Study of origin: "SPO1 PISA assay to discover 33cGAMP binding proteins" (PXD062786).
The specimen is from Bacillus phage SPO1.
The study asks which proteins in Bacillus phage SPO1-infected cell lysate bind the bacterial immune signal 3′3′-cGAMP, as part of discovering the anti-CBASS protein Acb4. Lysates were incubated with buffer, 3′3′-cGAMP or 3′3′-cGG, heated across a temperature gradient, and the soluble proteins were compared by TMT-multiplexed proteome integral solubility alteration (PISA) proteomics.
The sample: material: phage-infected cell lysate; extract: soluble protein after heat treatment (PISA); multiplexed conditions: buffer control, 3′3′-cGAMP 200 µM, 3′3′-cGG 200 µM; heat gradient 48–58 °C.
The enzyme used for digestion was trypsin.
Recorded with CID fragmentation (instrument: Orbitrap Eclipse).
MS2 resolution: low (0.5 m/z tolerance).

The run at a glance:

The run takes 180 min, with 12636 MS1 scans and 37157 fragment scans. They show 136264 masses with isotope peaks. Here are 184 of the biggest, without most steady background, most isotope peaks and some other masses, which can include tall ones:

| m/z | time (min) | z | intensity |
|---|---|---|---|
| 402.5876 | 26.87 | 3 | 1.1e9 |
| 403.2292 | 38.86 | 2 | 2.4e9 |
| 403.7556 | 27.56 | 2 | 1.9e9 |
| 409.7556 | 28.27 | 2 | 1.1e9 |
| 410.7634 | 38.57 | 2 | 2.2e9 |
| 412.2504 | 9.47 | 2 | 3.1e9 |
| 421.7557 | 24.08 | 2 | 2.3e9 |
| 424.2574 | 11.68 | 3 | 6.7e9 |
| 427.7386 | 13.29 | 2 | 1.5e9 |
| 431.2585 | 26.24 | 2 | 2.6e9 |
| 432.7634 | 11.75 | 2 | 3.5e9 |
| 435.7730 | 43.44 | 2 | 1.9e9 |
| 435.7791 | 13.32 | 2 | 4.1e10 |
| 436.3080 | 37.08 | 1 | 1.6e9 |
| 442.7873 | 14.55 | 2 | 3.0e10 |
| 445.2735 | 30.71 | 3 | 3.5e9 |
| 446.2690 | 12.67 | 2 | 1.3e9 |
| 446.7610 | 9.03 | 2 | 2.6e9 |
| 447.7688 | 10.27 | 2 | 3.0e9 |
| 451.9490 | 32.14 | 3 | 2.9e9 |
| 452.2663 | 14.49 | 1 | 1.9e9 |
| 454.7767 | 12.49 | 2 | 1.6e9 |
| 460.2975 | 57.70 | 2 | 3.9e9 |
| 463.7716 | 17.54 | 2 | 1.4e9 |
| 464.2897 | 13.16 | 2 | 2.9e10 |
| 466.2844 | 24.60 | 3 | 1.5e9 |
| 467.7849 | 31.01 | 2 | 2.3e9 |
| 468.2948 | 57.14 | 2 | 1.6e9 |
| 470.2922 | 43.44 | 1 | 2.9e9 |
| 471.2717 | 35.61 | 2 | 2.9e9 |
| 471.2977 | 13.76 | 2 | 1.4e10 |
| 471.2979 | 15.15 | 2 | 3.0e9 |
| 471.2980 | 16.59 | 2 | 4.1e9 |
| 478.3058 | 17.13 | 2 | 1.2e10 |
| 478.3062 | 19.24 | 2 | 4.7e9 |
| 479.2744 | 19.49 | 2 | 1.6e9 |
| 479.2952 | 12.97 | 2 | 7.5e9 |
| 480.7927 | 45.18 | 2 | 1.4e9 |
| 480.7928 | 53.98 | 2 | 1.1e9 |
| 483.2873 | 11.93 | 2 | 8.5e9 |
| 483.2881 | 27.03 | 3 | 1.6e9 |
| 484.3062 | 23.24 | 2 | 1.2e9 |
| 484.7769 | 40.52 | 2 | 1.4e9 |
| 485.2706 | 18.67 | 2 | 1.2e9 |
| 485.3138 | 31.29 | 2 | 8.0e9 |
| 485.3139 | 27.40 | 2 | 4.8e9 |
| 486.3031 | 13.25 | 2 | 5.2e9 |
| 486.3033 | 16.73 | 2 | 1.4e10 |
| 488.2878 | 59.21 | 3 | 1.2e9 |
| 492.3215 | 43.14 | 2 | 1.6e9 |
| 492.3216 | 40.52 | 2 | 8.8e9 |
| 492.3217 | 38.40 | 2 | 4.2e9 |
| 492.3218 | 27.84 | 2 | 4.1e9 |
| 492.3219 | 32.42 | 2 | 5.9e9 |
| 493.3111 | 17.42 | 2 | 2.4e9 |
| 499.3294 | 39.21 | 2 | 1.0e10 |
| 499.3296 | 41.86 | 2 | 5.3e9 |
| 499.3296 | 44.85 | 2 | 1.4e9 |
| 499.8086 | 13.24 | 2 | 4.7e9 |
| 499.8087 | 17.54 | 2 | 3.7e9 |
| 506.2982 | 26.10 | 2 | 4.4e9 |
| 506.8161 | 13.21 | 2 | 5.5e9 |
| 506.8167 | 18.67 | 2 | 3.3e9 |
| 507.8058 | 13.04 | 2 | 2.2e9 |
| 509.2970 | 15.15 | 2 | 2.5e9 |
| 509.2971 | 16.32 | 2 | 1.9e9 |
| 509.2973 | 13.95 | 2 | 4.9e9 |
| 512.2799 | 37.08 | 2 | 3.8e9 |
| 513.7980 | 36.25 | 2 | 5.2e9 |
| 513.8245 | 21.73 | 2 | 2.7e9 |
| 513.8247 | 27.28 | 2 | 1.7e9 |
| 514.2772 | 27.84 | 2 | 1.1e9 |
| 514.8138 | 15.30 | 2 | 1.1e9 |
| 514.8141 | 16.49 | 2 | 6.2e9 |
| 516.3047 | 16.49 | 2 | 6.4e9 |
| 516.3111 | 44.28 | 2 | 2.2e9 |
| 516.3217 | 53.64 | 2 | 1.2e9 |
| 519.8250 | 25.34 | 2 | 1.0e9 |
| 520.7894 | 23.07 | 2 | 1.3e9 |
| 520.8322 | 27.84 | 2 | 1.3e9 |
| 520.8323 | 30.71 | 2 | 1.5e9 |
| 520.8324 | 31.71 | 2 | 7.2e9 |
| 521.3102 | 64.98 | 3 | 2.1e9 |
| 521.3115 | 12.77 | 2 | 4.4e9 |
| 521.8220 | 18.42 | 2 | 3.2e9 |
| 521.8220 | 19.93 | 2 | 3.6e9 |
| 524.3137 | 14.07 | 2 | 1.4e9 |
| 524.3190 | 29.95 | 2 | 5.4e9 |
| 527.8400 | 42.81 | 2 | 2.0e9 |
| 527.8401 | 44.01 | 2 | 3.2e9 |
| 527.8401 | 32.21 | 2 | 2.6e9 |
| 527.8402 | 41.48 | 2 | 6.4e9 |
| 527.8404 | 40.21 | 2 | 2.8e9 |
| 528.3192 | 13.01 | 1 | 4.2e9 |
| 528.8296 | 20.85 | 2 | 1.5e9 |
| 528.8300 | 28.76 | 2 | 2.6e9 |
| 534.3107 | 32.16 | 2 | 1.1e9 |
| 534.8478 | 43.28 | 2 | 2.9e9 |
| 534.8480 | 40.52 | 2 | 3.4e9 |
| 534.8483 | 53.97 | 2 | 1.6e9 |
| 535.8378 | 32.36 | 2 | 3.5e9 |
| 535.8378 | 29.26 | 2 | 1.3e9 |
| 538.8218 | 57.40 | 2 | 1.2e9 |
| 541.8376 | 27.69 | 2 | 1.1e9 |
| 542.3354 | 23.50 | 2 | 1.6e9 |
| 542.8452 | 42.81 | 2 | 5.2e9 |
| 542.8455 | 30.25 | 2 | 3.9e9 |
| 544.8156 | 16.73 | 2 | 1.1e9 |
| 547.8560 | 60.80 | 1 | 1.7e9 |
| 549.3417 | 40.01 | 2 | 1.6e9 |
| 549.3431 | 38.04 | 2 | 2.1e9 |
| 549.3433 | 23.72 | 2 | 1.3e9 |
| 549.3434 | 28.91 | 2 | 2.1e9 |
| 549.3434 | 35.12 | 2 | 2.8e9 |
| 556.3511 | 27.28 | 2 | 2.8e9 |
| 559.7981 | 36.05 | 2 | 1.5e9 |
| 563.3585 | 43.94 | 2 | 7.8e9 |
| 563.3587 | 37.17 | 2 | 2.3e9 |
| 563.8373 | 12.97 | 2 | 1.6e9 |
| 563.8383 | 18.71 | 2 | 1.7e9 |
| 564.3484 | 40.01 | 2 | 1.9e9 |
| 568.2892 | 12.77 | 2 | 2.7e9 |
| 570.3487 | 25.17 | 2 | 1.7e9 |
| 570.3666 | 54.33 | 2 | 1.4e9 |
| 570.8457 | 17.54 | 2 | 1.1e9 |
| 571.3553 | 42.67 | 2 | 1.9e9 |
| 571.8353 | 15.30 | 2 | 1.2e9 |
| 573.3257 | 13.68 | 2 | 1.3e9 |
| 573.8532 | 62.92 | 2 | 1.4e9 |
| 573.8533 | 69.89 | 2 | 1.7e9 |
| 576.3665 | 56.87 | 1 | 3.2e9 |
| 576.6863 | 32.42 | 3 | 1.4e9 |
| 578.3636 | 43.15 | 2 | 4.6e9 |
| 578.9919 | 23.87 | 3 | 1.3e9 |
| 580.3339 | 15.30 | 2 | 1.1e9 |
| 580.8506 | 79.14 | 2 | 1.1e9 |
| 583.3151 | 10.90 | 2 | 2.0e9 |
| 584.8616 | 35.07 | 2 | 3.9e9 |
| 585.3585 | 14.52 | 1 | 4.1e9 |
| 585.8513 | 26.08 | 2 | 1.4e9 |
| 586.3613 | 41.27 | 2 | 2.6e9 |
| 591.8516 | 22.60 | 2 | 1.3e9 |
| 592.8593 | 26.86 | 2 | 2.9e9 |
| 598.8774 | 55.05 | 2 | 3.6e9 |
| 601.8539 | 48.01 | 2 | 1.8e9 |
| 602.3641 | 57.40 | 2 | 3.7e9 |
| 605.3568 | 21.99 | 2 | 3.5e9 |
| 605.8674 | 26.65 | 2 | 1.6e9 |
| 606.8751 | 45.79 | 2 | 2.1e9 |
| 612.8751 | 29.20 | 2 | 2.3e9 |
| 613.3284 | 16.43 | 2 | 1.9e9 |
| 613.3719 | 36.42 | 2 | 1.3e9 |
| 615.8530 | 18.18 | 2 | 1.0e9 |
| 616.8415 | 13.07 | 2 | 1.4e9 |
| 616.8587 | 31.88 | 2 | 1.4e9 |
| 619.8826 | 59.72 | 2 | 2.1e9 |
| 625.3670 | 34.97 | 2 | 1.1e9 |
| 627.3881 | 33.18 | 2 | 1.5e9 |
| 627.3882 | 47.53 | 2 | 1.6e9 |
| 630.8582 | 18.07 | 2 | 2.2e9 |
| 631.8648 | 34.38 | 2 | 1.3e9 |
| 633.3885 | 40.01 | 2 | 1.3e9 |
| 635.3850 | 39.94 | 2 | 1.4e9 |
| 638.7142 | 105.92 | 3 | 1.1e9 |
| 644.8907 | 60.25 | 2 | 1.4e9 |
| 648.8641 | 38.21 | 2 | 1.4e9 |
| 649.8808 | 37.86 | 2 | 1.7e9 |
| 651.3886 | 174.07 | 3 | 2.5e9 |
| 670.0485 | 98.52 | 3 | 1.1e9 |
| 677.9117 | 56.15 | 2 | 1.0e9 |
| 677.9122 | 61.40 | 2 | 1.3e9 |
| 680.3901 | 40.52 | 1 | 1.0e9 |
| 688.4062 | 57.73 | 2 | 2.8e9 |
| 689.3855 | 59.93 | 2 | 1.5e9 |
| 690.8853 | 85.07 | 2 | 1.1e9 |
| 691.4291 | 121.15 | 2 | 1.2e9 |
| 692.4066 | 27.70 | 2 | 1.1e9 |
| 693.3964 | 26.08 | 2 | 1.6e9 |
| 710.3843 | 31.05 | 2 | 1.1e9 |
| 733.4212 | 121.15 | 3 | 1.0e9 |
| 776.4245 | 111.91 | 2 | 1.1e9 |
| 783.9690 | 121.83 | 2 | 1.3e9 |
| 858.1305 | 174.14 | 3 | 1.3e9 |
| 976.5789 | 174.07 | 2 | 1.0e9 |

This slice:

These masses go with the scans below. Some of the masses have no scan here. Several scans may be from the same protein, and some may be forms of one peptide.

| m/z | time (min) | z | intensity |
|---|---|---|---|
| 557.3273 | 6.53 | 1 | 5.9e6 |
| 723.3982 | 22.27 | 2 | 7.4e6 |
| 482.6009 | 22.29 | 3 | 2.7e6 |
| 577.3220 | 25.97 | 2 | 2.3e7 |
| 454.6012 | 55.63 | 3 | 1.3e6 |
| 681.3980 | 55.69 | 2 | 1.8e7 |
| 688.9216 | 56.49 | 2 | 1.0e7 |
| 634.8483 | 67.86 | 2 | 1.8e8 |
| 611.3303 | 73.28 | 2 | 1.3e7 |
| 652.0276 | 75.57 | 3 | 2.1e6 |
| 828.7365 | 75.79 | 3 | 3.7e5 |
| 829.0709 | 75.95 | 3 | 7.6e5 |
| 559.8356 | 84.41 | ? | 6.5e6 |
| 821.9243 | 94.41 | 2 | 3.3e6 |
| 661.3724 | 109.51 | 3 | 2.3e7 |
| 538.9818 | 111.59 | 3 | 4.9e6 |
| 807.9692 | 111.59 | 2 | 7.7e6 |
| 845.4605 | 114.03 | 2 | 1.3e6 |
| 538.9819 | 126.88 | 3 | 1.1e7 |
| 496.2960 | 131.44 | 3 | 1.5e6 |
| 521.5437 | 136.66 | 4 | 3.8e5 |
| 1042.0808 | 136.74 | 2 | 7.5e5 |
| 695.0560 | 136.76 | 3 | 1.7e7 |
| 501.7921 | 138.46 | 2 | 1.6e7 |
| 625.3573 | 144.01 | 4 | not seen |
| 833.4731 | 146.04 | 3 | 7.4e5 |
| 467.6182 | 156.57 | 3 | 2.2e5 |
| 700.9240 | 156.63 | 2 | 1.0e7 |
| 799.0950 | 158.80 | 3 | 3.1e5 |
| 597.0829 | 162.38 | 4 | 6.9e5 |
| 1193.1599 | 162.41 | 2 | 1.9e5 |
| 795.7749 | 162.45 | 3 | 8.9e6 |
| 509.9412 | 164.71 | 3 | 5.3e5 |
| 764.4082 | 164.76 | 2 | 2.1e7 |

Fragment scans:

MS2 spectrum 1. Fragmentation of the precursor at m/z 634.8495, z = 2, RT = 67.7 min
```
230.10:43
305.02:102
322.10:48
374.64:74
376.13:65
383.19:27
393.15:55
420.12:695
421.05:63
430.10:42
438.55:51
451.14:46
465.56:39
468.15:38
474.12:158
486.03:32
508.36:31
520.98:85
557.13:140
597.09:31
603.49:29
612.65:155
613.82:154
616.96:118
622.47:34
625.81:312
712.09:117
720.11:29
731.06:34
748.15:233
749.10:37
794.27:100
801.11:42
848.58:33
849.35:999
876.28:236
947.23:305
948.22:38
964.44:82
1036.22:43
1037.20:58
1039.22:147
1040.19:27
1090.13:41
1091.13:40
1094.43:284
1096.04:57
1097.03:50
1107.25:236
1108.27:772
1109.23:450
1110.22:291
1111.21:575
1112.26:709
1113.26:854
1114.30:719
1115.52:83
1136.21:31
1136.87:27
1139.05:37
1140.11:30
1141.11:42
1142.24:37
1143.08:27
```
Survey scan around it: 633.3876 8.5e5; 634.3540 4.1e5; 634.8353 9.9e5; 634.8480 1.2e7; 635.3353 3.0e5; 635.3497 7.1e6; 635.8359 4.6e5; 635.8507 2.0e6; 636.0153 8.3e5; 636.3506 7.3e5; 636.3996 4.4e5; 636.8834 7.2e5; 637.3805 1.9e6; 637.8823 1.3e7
Labelled peaks: 305.02 (y2-NH3) | 322.10 (y2) | 393.15 (y3) | 420.12 (b1) | 421.05 (b1 isotope) | 520.98 (b2 or y4) | 616.96 (b3-H2O or y5-NH3) | 625.81 (precursor-H2O++) | 748.15 (y6 or b4) | 849.35 (y7) | 876.28 (b5) | 947.23 (b6) | 948.22 (b6 isotope) | 1094.43 (b7)
Peptide: (tmtpro)-DTNLQAFR (95%)

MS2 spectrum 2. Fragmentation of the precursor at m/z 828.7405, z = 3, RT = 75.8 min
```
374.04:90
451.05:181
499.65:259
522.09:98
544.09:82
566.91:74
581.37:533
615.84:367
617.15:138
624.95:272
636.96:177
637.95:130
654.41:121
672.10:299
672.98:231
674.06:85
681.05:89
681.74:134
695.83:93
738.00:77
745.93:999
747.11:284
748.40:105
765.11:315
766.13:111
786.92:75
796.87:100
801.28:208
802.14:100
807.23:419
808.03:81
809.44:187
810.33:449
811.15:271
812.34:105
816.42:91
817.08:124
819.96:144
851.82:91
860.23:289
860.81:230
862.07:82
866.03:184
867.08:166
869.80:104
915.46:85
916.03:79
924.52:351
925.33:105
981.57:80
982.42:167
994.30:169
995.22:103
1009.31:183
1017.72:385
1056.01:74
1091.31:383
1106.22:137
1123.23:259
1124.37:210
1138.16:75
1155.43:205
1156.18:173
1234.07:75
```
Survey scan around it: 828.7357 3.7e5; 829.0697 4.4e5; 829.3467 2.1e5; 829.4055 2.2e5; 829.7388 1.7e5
Labelled peaks: 451.05 (y3) | 499.65 (b6++) | 522.09 (y4) | 581.37 (b7++) | 624.95 (b8++) | 636.96 (y5) | 654.41 (b3) | 681.05 (b9++) | 745.93 (b10++) | 765.11 (y6) | 766.13 (y6 isotope) | 810.33 (b11++) | 860.23 (b12++) | 866.03 (y7) | 915.46 (b13-H2O++ or y15++) | 924.52 (b13++) | 994.30 (y8) | 995.22 (y8 isotope) | 1017.72 (b15++) | 1091.31 (b16++) | 1123.23 (y9) | 1124.37 (y9 isotope) | 1155.43 (b17++)
Peptide: (tmtpro)-HLVTDQYSLEQTQDAM(ox)ER (99%)

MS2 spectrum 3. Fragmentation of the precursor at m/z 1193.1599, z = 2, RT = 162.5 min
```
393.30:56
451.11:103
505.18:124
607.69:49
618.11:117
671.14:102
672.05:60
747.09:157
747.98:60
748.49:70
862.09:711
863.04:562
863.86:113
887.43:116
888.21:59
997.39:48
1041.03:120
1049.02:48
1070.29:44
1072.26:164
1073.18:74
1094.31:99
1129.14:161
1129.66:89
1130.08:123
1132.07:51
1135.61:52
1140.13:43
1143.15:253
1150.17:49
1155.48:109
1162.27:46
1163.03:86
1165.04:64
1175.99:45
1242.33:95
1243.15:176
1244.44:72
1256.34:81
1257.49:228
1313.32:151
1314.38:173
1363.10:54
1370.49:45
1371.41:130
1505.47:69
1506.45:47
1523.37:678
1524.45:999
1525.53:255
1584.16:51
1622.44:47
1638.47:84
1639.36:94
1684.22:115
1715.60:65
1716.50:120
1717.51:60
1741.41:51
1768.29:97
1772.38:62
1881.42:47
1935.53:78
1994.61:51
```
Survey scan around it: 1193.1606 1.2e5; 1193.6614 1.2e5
Labelled peaks: 451.11 (y1) | 505.18 (b2) | 618.11 (b3) | 671.14 (y3) | 747.09 (b4) | 747.98 (b4 isotope) | 862.09 (b5) | 887.43 (y5) | 1072.26 (b7) | 1073.18 (b7 isotope) | 1129.14 (y7) | 1242.33 (y8) | 1256.34 (b9) | 1313.32 (y9) | 1370.49 (b10) | 1505.47 (y11-H2O) | 1523.37 (y11) | 1638.47 (y12) | 1639.36 (y12 isotope)
Peptide: (tmtpro)-SIIEDPLALNQSEGYK(tmtpro) (99%)
Source protein: Probable portal protein (3.1, B6V2N4)

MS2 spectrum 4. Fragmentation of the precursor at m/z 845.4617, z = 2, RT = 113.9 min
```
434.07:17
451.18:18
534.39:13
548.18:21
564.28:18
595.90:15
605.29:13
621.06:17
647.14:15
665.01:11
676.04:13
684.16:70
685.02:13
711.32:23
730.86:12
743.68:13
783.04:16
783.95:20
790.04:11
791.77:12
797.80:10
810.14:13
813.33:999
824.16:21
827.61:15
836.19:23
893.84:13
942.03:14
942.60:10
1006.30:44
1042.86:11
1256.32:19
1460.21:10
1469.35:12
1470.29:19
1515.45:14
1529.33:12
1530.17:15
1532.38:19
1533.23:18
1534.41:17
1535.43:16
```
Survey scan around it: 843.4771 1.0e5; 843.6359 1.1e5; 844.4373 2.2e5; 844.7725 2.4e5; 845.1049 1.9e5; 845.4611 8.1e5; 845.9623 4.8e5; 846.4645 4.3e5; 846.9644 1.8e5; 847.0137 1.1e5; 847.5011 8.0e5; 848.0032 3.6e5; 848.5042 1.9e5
Labelled peaks: 548.18 (b3) | 684.16 (y6) | 685.02 (y6 isotope) | 836.19 (precursor-H2O++) | 1006.30 (b7)
Peptide: (tmtpro)-EGGVM(ox)IVPLSPDR (90%)

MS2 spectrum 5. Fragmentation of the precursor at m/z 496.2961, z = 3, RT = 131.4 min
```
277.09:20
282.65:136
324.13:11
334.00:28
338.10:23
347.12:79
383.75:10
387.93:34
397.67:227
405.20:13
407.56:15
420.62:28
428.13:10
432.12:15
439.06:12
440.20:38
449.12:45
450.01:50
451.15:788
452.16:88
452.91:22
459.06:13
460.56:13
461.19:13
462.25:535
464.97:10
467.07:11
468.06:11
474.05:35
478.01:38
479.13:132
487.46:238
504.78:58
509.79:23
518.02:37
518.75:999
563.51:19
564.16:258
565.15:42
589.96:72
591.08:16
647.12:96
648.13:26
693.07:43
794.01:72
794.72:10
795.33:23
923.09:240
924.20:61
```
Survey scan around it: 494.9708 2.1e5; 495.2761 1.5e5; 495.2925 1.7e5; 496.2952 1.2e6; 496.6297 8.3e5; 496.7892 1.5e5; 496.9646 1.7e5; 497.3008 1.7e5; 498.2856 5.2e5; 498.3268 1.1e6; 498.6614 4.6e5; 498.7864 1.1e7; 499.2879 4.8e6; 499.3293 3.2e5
Labelled peaks: 282.65 (y2++) | 347.12 (y3++) | 397.67 (b5++) | 420.62 (y4++) | 451.15 (y1) | 452.16 (y1 isotope) | 452.91 (b6-H2O++) | 462.25 (b6++) | 518.75 (b7++) | 564.16 (y2) | 565.15 (y2 isotope) | 589.96 (b3) | 591.08 (b3 isotope) | 647.12 (b4) | 648.13 (b4 isotope) | 693.07 (y3) | 794.01 (b5) | 923.09 (b6) | 924.20 (b6 isotope)
Peptide: (tmtpro)-DGIGFEIK(tmtpro) (80%) or (tmtpro)-NLDFELK(tmtpro) (10%)
Source protein: Probable portal protein (3.1, B6V2N4), if the peptide is right

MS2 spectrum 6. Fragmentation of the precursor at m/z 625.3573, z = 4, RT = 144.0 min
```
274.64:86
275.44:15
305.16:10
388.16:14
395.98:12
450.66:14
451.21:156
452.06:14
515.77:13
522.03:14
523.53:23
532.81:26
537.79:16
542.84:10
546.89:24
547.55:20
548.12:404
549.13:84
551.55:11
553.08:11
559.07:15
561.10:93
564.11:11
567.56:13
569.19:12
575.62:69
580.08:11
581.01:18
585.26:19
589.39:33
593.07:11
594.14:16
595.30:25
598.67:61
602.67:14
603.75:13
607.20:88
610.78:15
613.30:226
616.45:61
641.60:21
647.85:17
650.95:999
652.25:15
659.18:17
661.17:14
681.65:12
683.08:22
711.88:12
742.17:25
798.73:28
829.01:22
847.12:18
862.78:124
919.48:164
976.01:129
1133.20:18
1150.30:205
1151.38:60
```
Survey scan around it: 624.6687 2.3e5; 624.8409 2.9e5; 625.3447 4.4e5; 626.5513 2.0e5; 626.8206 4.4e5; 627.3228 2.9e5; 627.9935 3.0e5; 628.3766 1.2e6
Labelled peaks: 274.64 (y2++) | 451.21 (y1) | 452.06 (y1 isotope) | 548.12 (y2) | 549.13 (y2 isotope) | 650.95 (b14+++ or y14+++) | 742.17 (b10++) | 798.73 (b11++) | 862.78 (b12++) | 919.48 (b13++) | 976.01 (b14++)
Peptide: (tmtpro)-ELLEEHNAQDIQIIPK(tmtpro) (99%)

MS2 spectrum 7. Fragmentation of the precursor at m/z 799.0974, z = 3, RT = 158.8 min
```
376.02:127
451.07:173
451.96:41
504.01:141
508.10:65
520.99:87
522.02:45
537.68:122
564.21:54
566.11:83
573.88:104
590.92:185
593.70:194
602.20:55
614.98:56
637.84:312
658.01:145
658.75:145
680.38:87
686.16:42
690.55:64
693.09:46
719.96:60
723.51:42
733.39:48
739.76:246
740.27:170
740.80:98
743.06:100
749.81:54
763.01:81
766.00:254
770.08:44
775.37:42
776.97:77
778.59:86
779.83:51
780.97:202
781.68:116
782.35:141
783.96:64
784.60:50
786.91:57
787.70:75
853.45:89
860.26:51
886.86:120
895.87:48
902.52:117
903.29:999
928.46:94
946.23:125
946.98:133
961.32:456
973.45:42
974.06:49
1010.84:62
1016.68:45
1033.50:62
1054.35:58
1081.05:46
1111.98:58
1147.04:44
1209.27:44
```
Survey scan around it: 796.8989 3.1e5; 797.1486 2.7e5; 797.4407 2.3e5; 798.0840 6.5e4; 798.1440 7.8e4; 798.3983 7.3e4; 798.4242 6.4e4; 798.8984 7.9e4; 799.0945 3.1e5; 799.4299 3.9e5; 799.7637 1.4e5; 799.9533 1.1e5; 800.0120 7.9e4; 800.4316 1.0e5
Labelled peaks: 376.02 (y3) | 504.01 (y4) | 590.92 (y5) | 593.70 (b9++) | 602.20 (b3) | 658.75 (b10++) | 739.76 (b11++) | 853.45 (b13++) | 903.29 (b14++) | 946.23 (b15++) | 946.98 (y17++) | 1209.27 (y10)
Peptide: (tmtpro)-TPVVSVEGLEYINVSQSNR (90%)
Source protein: Probable portal protein (3.1, B6V2N4)

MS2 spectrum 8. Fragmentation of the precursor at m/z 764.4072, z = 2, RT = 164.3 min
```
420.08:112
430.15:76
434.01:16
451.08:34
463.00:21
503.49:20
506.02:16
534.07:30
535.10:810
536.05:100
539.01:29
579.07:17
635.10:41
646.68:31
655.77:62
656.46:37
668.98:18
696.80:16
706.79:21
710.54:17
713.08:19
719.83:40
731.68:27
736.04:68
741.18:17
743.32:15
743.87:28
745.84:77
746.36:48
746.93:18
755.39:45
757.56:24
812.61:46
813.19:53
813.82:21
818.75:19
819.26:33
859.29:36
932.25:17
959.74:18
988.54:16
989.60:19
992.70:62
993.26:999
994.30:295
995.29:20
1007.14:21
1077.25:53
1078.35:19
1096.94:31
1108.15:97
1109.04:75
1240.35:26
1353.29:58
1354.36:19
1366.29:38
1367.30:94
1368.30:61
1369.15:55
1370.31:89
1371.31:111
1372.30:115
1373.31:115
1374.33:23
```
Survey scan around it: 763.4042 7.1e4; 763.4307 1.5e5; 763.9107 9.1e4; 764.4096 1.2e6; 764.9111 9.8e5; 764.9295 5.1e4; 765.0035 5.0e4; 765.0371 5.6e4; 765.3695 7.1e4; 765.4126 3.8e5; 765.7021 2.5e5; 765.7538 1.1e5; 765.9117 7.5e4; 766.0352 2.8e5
Labelled peaks: 420.08 (b1) | 451.08 (y3) | 535.10 (b2) | 536.05 (b2 isotope) | 755.39 (precursor-H2O++) | 859.29 (b5) | 993.26 (y8) | 994.30 (y8 isotope) | 1077.25 (b7) | 1078.35 (b7 isotope) | 1108.15 (y9) | 1109.04 (y9 isotope) | 1240.35 (b8)
Peptide: (tmtpro)-DDPNIFAYLR (95%)

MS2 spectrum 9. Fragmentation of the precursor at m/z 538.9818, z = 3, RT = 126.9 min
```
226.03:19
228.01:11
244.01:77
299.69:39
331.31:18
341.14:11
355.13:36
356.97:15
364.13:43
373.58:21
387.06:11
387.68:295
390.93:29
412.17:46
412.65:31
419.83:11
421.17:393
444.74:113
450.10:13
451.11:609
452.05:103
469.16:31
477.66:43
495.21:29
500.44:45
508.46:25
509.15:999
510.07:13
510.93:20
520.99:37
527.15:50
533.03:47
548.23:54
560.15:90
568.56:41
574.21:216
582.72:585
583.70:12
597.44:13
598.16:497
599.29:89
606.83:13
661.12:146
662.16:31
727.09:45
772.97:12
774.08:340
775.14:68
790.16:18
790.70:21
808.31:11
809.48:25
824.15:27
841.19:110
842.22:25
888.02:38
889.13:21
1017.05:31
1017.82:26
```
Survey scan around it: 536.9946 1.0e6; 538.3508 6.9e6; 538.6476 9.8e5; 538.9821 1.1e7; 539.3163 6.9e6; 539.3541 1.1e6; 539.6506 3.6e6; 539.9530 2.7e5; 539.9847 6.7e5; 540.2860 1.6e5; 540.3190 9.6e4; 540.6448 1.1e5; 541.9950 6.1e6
Labelled peaks: 299.69 (y2++) | 364.13 (y3++) | 387.68 (b4++) | 421.17 (y4++) | 444.74 (b5++) | 451.11 (y1) | 452.05 (y1 isotope) | 477.66 (y5++) | 509.15 (b6++) | 548.23 (b2) | 574.21 (b7-H2O++ or b7-NH3++) | 582.72 (b7++) | 598.16 (y2) | 599.29 (y2 isotope) | 661.12 (b3) | 662.16 (b3 isotope) | 727.09 (y3) | 774.08 (b4) | 775.14 (b4 isotope) | 841.19 (y4) | 842.22 (y4 isotope)
Peptide: (tmtpro)-N(deam)QLINEFK(tmtpro) (80%) or (tmtpro)-NQ(deam)LINEFK(tmtpro) (15%)

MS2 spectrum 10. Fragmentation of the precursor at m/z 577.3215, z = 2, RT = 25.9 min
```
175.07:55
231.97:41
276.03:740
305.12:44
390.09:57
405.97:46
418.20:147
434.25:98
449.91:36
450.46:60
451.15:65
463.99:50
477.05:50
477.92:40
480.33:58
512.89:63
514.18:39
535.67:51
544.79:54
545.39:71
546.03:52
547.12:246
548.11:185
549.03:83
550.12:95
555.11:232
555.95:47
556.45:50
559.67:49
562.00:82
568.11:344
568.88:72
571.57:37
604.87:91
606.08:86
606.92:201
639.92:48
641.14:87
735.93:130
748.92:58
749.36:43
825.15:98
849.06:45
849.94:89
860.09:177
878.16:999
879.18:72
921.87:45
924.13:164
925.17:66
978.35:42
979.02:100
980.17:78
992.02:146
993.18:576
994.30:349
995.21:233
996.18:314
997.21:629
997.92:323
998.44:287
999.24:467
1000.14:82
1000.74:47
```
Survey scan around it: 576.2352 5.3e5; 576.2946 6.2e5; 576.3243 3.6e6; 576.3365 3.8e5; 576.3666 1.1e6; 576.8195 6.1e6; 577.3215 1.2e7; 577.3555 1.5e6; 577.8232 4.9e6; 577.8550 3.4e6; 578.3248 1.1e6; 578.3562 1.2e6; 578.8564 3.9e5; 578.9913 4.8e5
Labelled peaks: 175.07 (y1) | 276.03 (y2) | 390.09 (a1) | 418.20 (b1) | 547.12 (b2) | 568.11 (precursor-H2O++) | 606.92 (y5) | 735.93 (y6) | 749.36 (b4) | 860.09 (b5-H2O) | 878.16 (b5) | 879.18 (b5 isotope)
Peptide: (tmtpro)-IETTETR (85%) or none of these (15%)

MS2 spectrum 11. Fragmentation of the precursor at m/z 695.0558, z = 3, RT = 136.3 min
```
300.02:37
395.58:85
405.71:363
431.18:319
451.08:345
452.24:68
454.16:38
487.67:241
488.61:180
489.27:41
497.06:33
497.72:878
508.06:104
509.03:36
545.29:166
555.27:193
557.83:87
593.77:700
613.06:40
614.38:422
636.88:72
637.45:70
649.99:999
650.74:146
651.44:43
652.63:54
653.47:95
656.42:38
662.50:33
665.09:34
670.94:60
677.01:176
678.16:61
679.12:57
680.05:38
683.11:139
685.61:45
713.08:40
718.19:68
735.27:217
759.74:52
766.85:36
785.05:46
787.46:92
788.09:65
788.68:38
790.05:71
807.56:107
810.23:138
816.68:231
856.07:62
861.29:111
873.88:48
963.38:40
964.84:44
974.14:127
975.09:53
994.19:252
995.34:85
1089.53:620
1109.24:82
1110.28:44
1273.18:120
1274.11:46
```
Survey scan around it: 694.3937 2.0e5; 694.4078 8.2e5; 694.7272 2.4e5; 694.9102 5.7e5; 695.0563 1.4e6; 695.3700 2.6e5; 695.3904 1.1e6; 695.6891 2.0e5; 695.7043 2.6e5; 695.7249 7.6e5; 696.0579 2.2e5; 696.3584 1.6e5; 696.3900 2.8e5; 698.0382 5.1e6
Labelled peaks: 395.58 (b5++) | 405.71 (y4++) | 431.18 (b6++) | 451.08 (y1) | 452.24 (y1 isotope) | 487.67 (b7++) | 497.72 (y6++) | 545.29 (b8++) | 555.27 (y7++) | 593.77 (b9++) | 614.38 (y2) | 677.01 (b4) | 678.16 (b4 isotope) | 685.61 (b11++) | 713.08 (y3) | 735.27 (b12++) | 790.05 (b5) | 810.23 (y4) | 816.68 (b13++) | 861.29 (b6) | 974.14 (b7) | 975.09 (b7 isotope) | 994.19 (y6) | 995.34 (y6 isotope) | 1089.53 (b8) | 1109.24 (y7) | 1110.28 (y7 isotope) | 1273.18 (b10) | 1274.11 (b10 isotope)
Peptide: (tmtpro)-DGAELALDPSPVYK(tmtpro) (99%)

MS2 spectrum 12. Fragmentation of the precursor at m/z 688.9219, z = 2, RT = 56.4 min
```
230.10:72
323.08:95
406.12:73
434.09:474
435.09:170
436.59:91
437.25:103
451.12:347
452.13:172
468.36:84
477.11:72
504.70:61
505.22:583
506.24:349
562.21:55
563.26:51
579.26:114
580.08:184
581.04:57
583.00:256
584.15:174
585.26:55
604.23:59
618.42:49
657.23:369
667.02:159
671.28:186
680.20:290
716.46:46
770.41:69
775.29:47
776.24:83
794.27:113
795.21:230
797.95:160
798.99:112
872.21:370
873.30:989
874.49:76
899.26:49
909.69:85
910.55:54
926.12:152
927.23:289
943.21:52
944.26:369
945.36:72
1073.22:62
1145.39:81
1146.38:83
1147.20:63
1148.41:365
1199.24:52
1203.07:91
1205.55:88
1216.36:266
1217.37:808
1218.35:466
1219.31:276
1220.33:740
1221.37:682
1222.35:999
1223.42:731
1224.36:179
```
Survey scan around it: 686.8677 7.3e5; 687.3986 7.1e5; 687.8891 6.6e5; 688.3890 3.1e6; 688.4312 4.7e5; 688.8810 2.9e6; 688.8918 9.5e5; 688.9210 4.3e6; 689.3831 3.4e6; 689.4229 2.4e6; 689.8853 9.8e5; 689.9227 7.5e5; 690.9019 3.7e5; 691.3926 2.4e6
Labelled peaks: 406.12 (a1) | 434.09 (b1) | 435.09 (b1 isotope) | 436.59 (y5++) | 451.12 (y1) | 477.11 (a2) | 505.22 (b2) | 562.21 (y2-NH3) | 579.26 (y2) | 671.28 (a4) | 770.41 (a5) | 775.29 (y4) | 872.21 (y5)
Peptide: (tmtpro)-EAPPVQK(tmtpro) (55%) or none of these (45%)

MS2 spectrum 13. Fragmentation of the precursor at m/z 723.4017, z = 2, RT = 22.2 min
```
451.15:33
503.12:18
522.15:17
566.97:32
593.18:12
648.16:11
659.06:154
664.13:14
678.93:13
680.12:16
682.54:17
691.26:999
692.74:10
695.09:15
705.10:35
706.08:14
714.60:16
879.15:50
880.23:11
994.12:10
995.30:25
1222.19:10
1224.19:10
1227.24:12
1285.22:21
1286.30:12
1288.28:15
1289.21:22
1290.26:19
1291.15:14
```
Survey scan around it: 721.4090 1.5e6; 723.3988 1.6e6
Labelled peaks: 451.15 (y1) | 522.15 (y2) | 566.97 (b2) | 593.18 (y3) | 995.30 (b7)
Peptide: (tmtpro)-M(ox)DAQSAAK(tmtpro) (90%)

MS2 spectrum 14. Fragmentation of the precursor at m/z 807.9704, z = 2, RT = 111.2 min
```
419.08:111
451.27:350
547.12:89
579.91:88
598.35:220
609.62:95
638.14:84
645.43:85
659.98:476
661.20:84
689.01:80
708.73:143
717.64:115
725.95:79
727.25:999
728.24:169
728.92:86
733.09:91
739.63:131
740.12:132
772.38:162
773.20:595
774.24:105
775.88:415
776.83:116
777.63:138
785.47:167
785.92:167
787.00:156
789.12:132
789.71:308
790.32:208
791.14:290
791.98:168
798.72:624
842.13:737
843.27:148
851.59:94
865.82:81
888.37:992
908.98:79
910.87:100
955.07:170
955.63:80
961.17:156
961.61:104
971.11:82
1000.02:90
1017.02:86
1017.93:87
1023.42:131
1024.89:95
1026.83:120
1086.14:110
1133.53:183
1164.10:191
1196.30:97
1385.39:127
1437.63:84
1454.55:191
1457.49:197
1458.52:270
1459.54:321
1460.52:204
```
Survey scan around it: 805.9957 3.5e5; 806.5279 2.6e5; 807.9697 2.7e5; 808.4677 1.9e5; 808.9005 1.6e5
Labelled peaks: 419.08 (b1) | 451.27 (y1) | 547.12 (b2) | 598.35 (y2) | 659.98 (b3) | 727.25 (y3) | 728.24 (y3 isotope) | 773.20 (b4) | 774.24 (b4 isotope) | 798.72 (precursor-H2O++) | 842.13 (y4) | 843.27 (y4 isotope) | 888.37 (b5) | 955.63 (y5) | 1196.30 (y7)
Peptide: (tmtpro)-NQLIN(deam)EFK(tmtpro) (99%)

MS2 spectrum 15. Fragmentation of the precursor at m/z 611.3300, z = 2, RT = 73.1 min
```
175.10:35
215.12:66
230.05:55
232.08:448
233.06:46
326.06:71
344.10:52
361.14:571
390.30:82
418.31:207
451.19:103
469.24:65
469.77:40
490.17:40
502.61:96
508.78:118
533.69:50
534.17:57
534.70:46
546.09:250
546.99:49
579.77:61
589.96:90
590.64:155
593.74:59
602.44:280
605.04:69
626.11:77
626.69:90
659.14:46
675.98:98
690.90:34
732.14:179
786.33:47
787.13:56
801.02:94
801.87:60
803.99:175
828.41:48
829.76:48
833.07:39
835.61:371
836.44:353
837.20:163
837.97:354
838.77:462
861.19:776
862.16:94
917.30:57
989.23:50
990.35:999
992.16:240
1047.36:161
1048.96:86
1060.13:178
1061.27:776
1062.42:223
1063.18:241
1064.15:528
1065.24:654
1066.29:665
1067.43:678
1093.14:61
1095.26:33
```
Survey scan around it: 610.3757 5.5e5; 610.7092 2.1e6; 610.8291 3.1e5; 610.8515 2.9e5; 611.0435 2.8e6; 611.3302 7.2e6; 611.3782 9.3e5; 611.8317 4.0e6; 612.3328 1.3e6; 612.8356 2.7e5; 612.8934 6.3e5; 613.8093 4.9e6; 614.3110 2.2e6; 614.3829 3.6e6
Labelled peaks: 175.10 (y1) | 232.08 (y2) | 344.10 (y3-NH3) | 361.14 (y3) | 390.30 (a1) | 418.31 (b1) | 490.17 (y4) | 546.09 (b2) | 546.99 (b2 isotope) | 602.44 (precursor-H2O++) | 659.14 (y5-NH3) | 675.98 (y5) | 732.14 (b3) | 786.33 (y6-H2O) | 787.13 (y6-NH3) | 803.99 (y6) | 861.19 (b4) | 862.16 (b4 isotope) | 990.35 (b5) | 1047.36 (b6)
Peptide: (tmtpro)-LQWEEGR (99%)

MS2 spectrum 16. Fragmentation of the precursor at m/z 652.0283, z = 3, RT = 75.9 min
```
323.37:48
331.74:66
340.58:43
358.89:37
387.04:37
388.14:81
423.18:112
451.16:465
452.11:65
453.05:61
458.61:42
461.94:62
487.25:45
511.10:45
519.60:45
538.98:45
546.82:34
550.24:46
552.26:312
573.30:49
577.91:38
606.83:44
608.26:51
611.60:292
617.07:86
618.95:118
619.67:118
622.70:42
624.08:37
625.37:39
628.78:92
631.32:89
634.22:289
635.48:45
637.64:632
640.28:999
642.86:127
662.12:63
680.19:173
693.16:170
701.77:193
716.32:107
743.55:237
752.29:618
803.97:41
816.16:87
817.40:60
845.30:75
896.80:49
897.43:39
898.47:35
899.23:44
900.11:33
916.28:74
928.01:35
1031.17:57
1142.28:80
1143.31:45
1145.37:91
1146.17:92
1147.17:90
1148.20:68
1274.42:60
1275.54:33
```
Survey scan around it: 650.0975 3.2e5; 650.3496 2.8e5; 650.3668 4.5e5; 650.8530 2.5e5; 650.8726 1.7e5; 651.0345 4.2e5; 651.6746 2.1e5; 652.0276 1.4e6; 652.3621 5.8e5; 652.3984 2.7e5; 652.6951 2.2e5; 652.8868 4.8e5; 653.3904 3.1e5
Labelled peaks: 340.58 (y3++) | 423.18 (b5++) | 451.16 (y1) | 452.11 (y1 isotope) | 458.61 (b6++) | 519.60 (y6++) | 552.26 (y2) | 573.30 (b8++) | 617.07 (b3) | 619.67 (y8++) | 628.78 (b9-H2O++) | 637.64 (b9++) | 680.19 (y3) | 693.16 (b10-H2O++ or b10-NH3++) | 701.77 (b10++) | 716.32 (b4) | 743.55 (b11-H2O++) | 752.29 (b11++) | 845.30 (b5) | 916.28 (b6) | 1145.37 (b8) | 1274.42 (b9) | 1275.54 (b9 isotope)
Peptide: (tmtpro)-ALQVEADNEQTK(tmtpro) (99%)

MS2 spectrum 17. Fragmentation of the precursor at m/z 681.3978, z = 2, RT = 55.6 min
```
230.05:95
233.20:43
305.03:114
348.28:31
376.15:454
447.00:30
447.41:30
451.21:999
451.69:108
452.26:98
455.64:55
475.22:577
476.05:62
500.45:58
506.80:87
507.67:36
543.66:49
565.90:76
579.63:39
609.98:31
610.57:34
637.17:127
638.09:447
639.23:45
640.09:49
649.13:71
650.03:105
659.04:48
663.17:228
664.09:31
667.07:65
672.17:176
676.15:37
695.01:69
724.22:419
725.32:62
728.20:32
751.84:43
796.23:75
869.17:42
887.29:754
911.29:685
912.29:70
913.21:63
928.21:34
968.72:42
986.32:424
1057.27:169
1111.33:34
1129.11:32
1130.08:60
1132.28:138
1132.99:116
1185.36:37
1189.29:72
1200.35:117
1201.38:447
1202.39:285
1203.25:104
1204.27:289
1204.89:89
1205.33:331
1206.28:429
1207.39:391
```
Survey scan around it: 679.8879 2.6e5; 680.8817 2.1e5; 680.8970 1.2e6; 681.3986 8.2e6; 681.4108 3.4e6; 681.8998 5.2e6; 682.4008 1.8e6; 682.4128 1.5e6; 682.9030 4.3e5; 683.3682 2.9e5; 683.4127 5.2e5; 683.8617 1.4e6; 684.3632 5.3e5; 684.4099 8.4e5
Labelled peaks: 376.15 (b1) | 451.21 (y1) | 475.22 (b2) | 476.05 (b2 isotope) | 638.09 (b3) | 639.23 (b3 isotope) | 649.13 (y3-H2O) | 672.17 (precursor-H2O++) | 724.22 (y4) | 725.32 (y4 isotope) | 796.23 (b5) | 869.17 (y5-H2O) | 887.29 (y5) | 911.29 (b6) | 912.29 (b6 isotope) | 986.32 (y6)
Peptide: (tmtpro)-AVYGTDK(tmtpro) (99%)

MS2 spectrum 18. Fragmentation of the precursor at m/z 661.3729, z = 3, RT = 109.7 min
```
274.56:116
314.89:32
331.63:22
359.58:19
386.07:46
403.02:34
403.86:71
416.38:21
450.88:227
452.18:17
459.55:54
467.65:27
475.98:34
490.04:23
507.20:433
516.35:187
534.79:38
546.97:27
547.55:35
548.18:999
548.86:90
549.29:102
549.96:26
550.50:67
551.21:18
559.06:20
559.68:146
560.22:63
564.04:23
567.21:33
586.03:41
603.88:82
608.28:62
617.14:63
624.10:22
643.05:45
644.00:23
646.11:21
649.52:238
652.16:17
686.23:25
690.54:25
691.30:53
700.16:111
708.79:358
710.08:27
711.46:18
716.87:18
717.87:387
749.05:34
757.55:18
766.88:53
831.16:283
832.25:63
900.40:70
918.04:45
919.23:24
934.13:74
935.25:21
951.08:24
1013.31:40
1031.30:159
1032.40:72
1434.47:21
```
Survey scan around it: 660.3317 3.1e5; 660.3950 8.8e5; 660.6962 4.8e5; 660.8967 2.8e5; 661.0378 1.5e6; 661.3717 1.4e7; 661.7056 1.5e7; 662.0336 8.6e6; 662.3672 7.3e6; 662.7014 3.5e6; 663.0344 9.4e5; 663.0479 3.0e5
Labelled peaks: 274.56 (y2++) | 331.63 (y3++) | 450.88 (y1 or b6-H2O++) | 459.55 (b6++) | 507.20 (b7-H2O++) | 516.35 (b7++) | 548.18 (y2) | 559.68 (b8++) | 617.14 (b9++) | 700.16 (b4-H2O) | 708.79 (b11-H2O++) | 717.87 (b11++) | 749.05 (y4) | 831.16 (b5) | 832.25 (b5 isotope) | 1013.31 (b7-H2O) | 1031.30 (b7) | 1032.40 (b7 isotope) | 1434.47 (b11)
Peptide: (tmtpro)-AQDVISLSDSNPK(tmtpro) (99%)

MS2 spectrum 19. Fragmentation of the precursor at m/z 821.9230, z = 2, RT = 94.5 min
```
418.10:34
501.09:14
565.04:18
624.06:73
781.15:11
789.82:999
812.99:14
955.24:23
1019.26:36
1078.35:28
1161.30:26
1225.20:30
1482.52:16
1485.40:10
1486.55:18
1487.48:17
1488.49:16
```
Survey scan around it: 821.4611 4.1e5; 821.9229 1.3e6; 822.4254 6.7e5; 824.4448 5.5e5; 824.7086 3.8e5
Labelled peaks: 418.10 (b1) | 565.04 (b2) | 624.06 (y5) | 1019.26 (b6) | 1078.35 (y9) | 1225.20 (y10)
Peptide: (tmtpro)-IM(ox)PLEDANTYR (60%) or none of these (40%)

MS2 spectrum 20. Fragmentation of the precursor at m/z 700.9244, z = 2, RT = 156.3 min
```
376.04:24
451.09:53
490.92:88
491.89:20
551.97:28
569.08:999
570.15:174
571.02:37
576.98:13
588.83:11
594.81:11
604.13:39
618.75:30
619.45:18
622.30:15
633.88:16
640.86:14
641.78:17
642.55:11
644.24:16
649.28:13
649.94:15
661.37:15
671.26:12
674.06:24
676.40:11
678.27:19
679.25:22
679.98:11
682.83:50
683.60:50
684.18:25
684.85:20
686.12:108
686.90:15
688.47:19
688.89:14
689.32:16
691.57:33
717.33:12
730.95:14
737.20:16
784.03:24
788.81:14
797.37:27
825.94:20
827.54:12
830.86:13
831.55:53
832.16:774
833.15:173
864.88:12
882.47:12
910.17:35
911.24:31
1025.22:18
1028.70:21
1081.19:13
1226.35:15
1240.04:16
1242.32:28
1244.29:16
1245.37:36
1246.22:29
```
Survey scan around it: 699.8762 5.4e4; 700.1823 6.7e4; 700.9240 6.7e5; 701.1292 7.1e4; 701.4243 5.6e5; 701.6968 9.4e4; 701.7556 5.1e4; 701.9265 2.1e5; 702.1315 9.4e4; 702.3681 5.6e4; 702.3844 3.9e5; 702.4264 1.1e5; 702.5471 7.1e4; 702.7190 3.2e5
Labelled peaks: 376.04 (b1) | 490.92 (b2) | 491.89 (b2 isotope) | 551.97 (y5-NH3) | 569.08 (y5) | 570.15 (y5 isotope) | 604.13 (b3) | 684.18 (y6) | 797.37 (y7) | 832.16 (b5) | 833.15 (b5 isotope) | 910.17 (y8)
Peptide: (tmtpro)-ADILDPALLR (95%)

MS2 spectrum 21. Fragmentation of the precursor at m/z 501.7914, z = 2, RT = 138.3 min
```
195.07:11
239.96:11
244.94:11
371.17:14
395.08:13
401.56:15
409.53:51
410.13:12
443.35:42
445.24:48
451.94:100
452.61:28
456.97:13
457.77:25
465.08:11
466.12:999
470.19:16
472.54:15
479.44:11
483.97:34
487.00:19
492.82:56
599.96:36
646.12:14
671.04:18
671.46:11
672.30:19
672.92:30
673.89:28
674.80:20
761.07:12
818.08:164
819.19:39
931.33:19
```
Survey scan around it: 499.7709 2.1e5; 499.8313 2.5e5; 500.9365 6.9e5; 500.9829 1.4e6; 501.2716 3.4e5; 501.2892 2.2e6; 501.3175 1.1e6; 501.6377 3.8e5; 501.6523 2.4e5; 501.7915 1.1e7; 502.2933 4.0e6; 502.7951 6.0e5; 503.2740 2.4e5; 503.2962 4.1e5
Labelled peaks: none
Peptide: unidentified

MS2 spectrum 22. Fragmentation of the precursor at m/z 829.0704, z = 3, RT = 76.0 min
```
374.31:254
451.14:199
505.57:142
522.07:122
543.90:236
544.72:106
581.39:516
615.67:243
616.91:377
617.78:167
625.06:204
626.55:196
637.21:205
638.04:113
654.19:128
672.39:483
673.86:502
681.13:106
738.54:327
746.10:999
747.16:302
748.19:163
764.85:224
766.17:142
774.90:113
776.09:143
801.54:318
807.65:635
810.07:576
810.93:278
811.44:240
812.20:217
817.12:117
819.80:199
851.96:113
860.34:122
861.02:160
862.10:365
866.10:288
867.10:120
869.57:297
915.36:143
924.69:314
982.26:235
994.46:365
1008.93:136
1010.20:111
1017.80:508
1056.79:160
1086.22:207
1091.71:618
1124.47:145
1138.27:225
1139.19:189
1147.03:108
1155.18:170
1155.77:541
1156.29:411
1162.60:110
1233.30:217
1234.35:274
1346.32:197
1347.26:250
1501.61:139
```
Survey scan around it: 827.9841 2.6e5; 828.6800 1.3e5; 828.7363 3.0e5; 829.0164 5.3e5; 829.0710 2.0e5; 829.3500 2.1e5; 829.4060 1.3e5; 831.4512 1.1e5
Labelled peaks: 451.14 (y3) | 522.07 (y4) | 581.39 (b7++) | 625.06 (b8++) | 626.55 (a3) | 637.21 (y5) | 638.04 (y5 isotope) | 672.39 (b9-H2O++) | 746.10 (b10++) | 807.65 (y13++) | 810.07 (b11++) | 860.34 (b12++) | 924.69 (b13++) | 982.26 (b14++) | 994.46 (y8) | 1017.80 (b15++) | 1155.77 (b17++)
Peptide: (tmtpro)-HLVTDQYSLEQTQDAM(ox)ER with an M+1 precursor (99%)

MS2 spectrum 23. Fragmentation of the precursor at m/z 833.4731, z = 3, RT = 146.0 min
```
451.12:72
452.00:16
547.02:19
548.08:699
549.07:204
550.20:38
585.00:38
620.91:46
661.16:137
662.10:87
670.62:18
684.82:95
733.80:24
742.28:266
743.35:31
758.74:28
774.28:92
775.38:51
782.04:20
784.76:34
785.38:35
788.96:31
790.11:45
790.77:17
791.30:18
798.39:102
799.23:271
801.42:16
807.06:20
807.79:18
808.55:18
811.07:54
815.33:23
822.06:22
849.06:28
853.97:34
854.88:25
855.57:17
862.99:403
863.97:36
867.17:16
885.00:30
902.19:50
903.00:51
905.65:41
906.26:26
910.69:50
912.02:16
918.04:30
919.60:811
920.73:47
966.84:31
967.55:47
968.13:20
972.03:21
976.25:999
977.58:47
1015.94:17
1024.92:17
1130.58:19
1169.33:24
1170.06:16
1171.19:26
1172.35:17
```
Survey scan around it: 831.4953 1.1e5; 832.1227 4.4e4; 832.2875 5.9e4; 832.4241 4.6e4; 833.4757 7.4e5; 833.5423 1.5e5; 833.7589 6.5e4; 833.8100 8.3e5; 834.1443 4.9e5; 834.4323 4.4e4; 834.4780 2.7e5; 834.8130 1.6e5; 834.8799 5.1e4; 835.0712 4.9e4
Same neutral mass as scan 6, in a different charge state, but 2 min later. Recurring here: that scan's b10++, b12++, y1 and y2.
Labelled peaks: 451.12 (y1) | 452.00 (y1 isotope) | 548.08 (y2) | 549.07 (y2 isotope) | 661.16 (y3) | 684.82 (b9++) | 742.28 (b10++) | 774.28 (y4) | 775.38 (y4 isotope) | 799.23 (b11++) | 862.99 (b12++) | 919.60 (b13++ or y13++) | 976.25 (y14++ or b14++) | 1169.33 (b7)
Peptide: (tmtpro)-ELLEEHNAQDIQIIPK(tmtpro) (98%)

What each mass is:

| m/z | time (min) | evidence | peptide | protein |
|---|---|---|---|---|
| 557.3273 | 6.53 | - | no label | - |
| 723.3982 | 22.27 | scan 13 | (tmtpro)-M(ox)DAQSAAK(tmtpro) | - |
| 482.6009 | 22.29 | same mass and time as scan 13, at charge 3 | (tmtpro)-M(ox)DAQSAAK(tmtpro) | - |
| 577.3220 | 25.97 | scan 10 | (tmtpro)-IETTETR | - |
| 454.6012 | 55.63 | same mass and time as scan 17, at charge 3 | (tmtpro)-AVYGTDK(tmtpro) | - |
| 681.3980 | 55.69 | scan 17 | (tmtpro)-AVYGTDK(tmtpro) | - |
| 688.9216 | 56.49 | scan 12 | (tmtpro)-EAPPVQK(tmtpro) (uncertain) | - |
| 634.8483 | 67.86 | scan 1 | (tmtpro)-DTNLQAFR | - |
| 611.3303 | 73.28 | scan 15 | (tmtpro)-LQWEEGR | - |
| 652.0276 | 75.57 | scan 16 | (tmtpro)-ALQVEADNEQTK(tmtpro) | - |
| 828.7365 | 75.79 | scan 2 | (tmtpro)-HLVTDQYSLEQTQDAM(ox)ER | - |
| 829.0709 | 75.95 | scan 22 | (tmtpro)-HLVTDQYSLEQTQDAM(ox)ER with an M+1 precursor | - |
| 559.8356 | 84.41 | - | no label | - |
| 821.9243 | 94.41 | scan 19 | (tmtpro)-IM(ox)PLEDANTYR (uncertain) | - |
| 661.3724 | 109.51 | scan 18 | (tmtpro)-AQDVISLSDSNPK(tmtpro) | - |
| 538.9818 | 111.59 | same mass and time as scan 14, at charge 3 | (tmtpro)-NQLIN(deam)EFK(tmtpro) | - |
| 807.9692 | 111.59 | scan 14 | (tmtpro)-NQLIN(deam)EFK(tmtpro) | - |
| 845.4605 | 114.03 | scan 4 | (tmtpro)-EGGVM(ox)IVPLSPDR | - |
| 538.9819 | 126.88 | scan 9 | (tmtpro)-N(deam)QLINEFK(tmtpro) (site uncertain) | - |
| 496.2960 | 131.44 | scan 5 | (tmtpro)-DGIGFEIK(tmtpro) (uncertain) | Probable portal protein (B6V2N4), if the peptide is right |
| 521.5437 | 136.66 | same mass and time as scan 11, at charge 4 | (tmtpro)-DGAELALDPSPVYK(tmtpro) | - |
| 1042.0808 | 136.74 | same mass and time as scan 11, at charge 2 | (tmtpro)-DGAELALDPSPVYK(tmtpro) | - |
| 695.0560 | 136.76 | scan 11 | (tmtpro)-DGAELALDPSPVYK(tmtpro) | - |
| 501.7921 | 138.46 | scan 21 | no label | - |
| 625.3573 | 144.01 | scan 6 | (tmtpro)-ELLEEHNAQDIQIIPK(tmtpro) | - |
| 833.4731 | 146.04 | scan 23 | (tmtpro)-ELLEEHNAQDIQIIPK(tmtpro) | - |
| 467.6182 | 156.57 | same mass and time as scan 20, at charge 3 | (tmtpro)-ADILDPALLR | - |
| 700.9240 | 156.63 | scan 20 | (tmtpro)-ADILDPALLR | - |
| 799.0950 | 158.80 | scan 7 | (tmtpro)-TPVVSVEGLEYINVSQSNR | Probable portal protein (B6V2N4) |
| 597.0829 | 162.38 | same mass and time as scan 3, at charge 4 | (tmtpro)-SIIEDPLALNQSEGYK(tmtpro) | Probable portal protein (B6V2N4) |
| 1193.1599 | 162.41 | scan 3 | (tmtpro)-SIIEDPLALNQSEGYK(tmtpro) | Probable portal protein (B6V2N4) |
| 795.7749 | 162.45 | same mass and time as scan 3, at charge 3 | (tmtpro)-SIIEDPLALNQSEGYK(tmtpro) | Probable portal protein (B6V2N4) |
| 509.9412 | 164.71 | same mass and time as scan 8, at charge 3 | (tmtpro)-DDPNIFAYLR | - |
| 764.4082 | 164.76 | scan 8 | (tmtpro)-DDPNIFAYLR | - |

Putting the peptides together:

- Scans 3 and 7: 2 peptides of Probable portal protein (3.1, B6V2N4). These scans cover residues 42-57 and 313-331 of its 507 residues. Scan 5 may belong here too.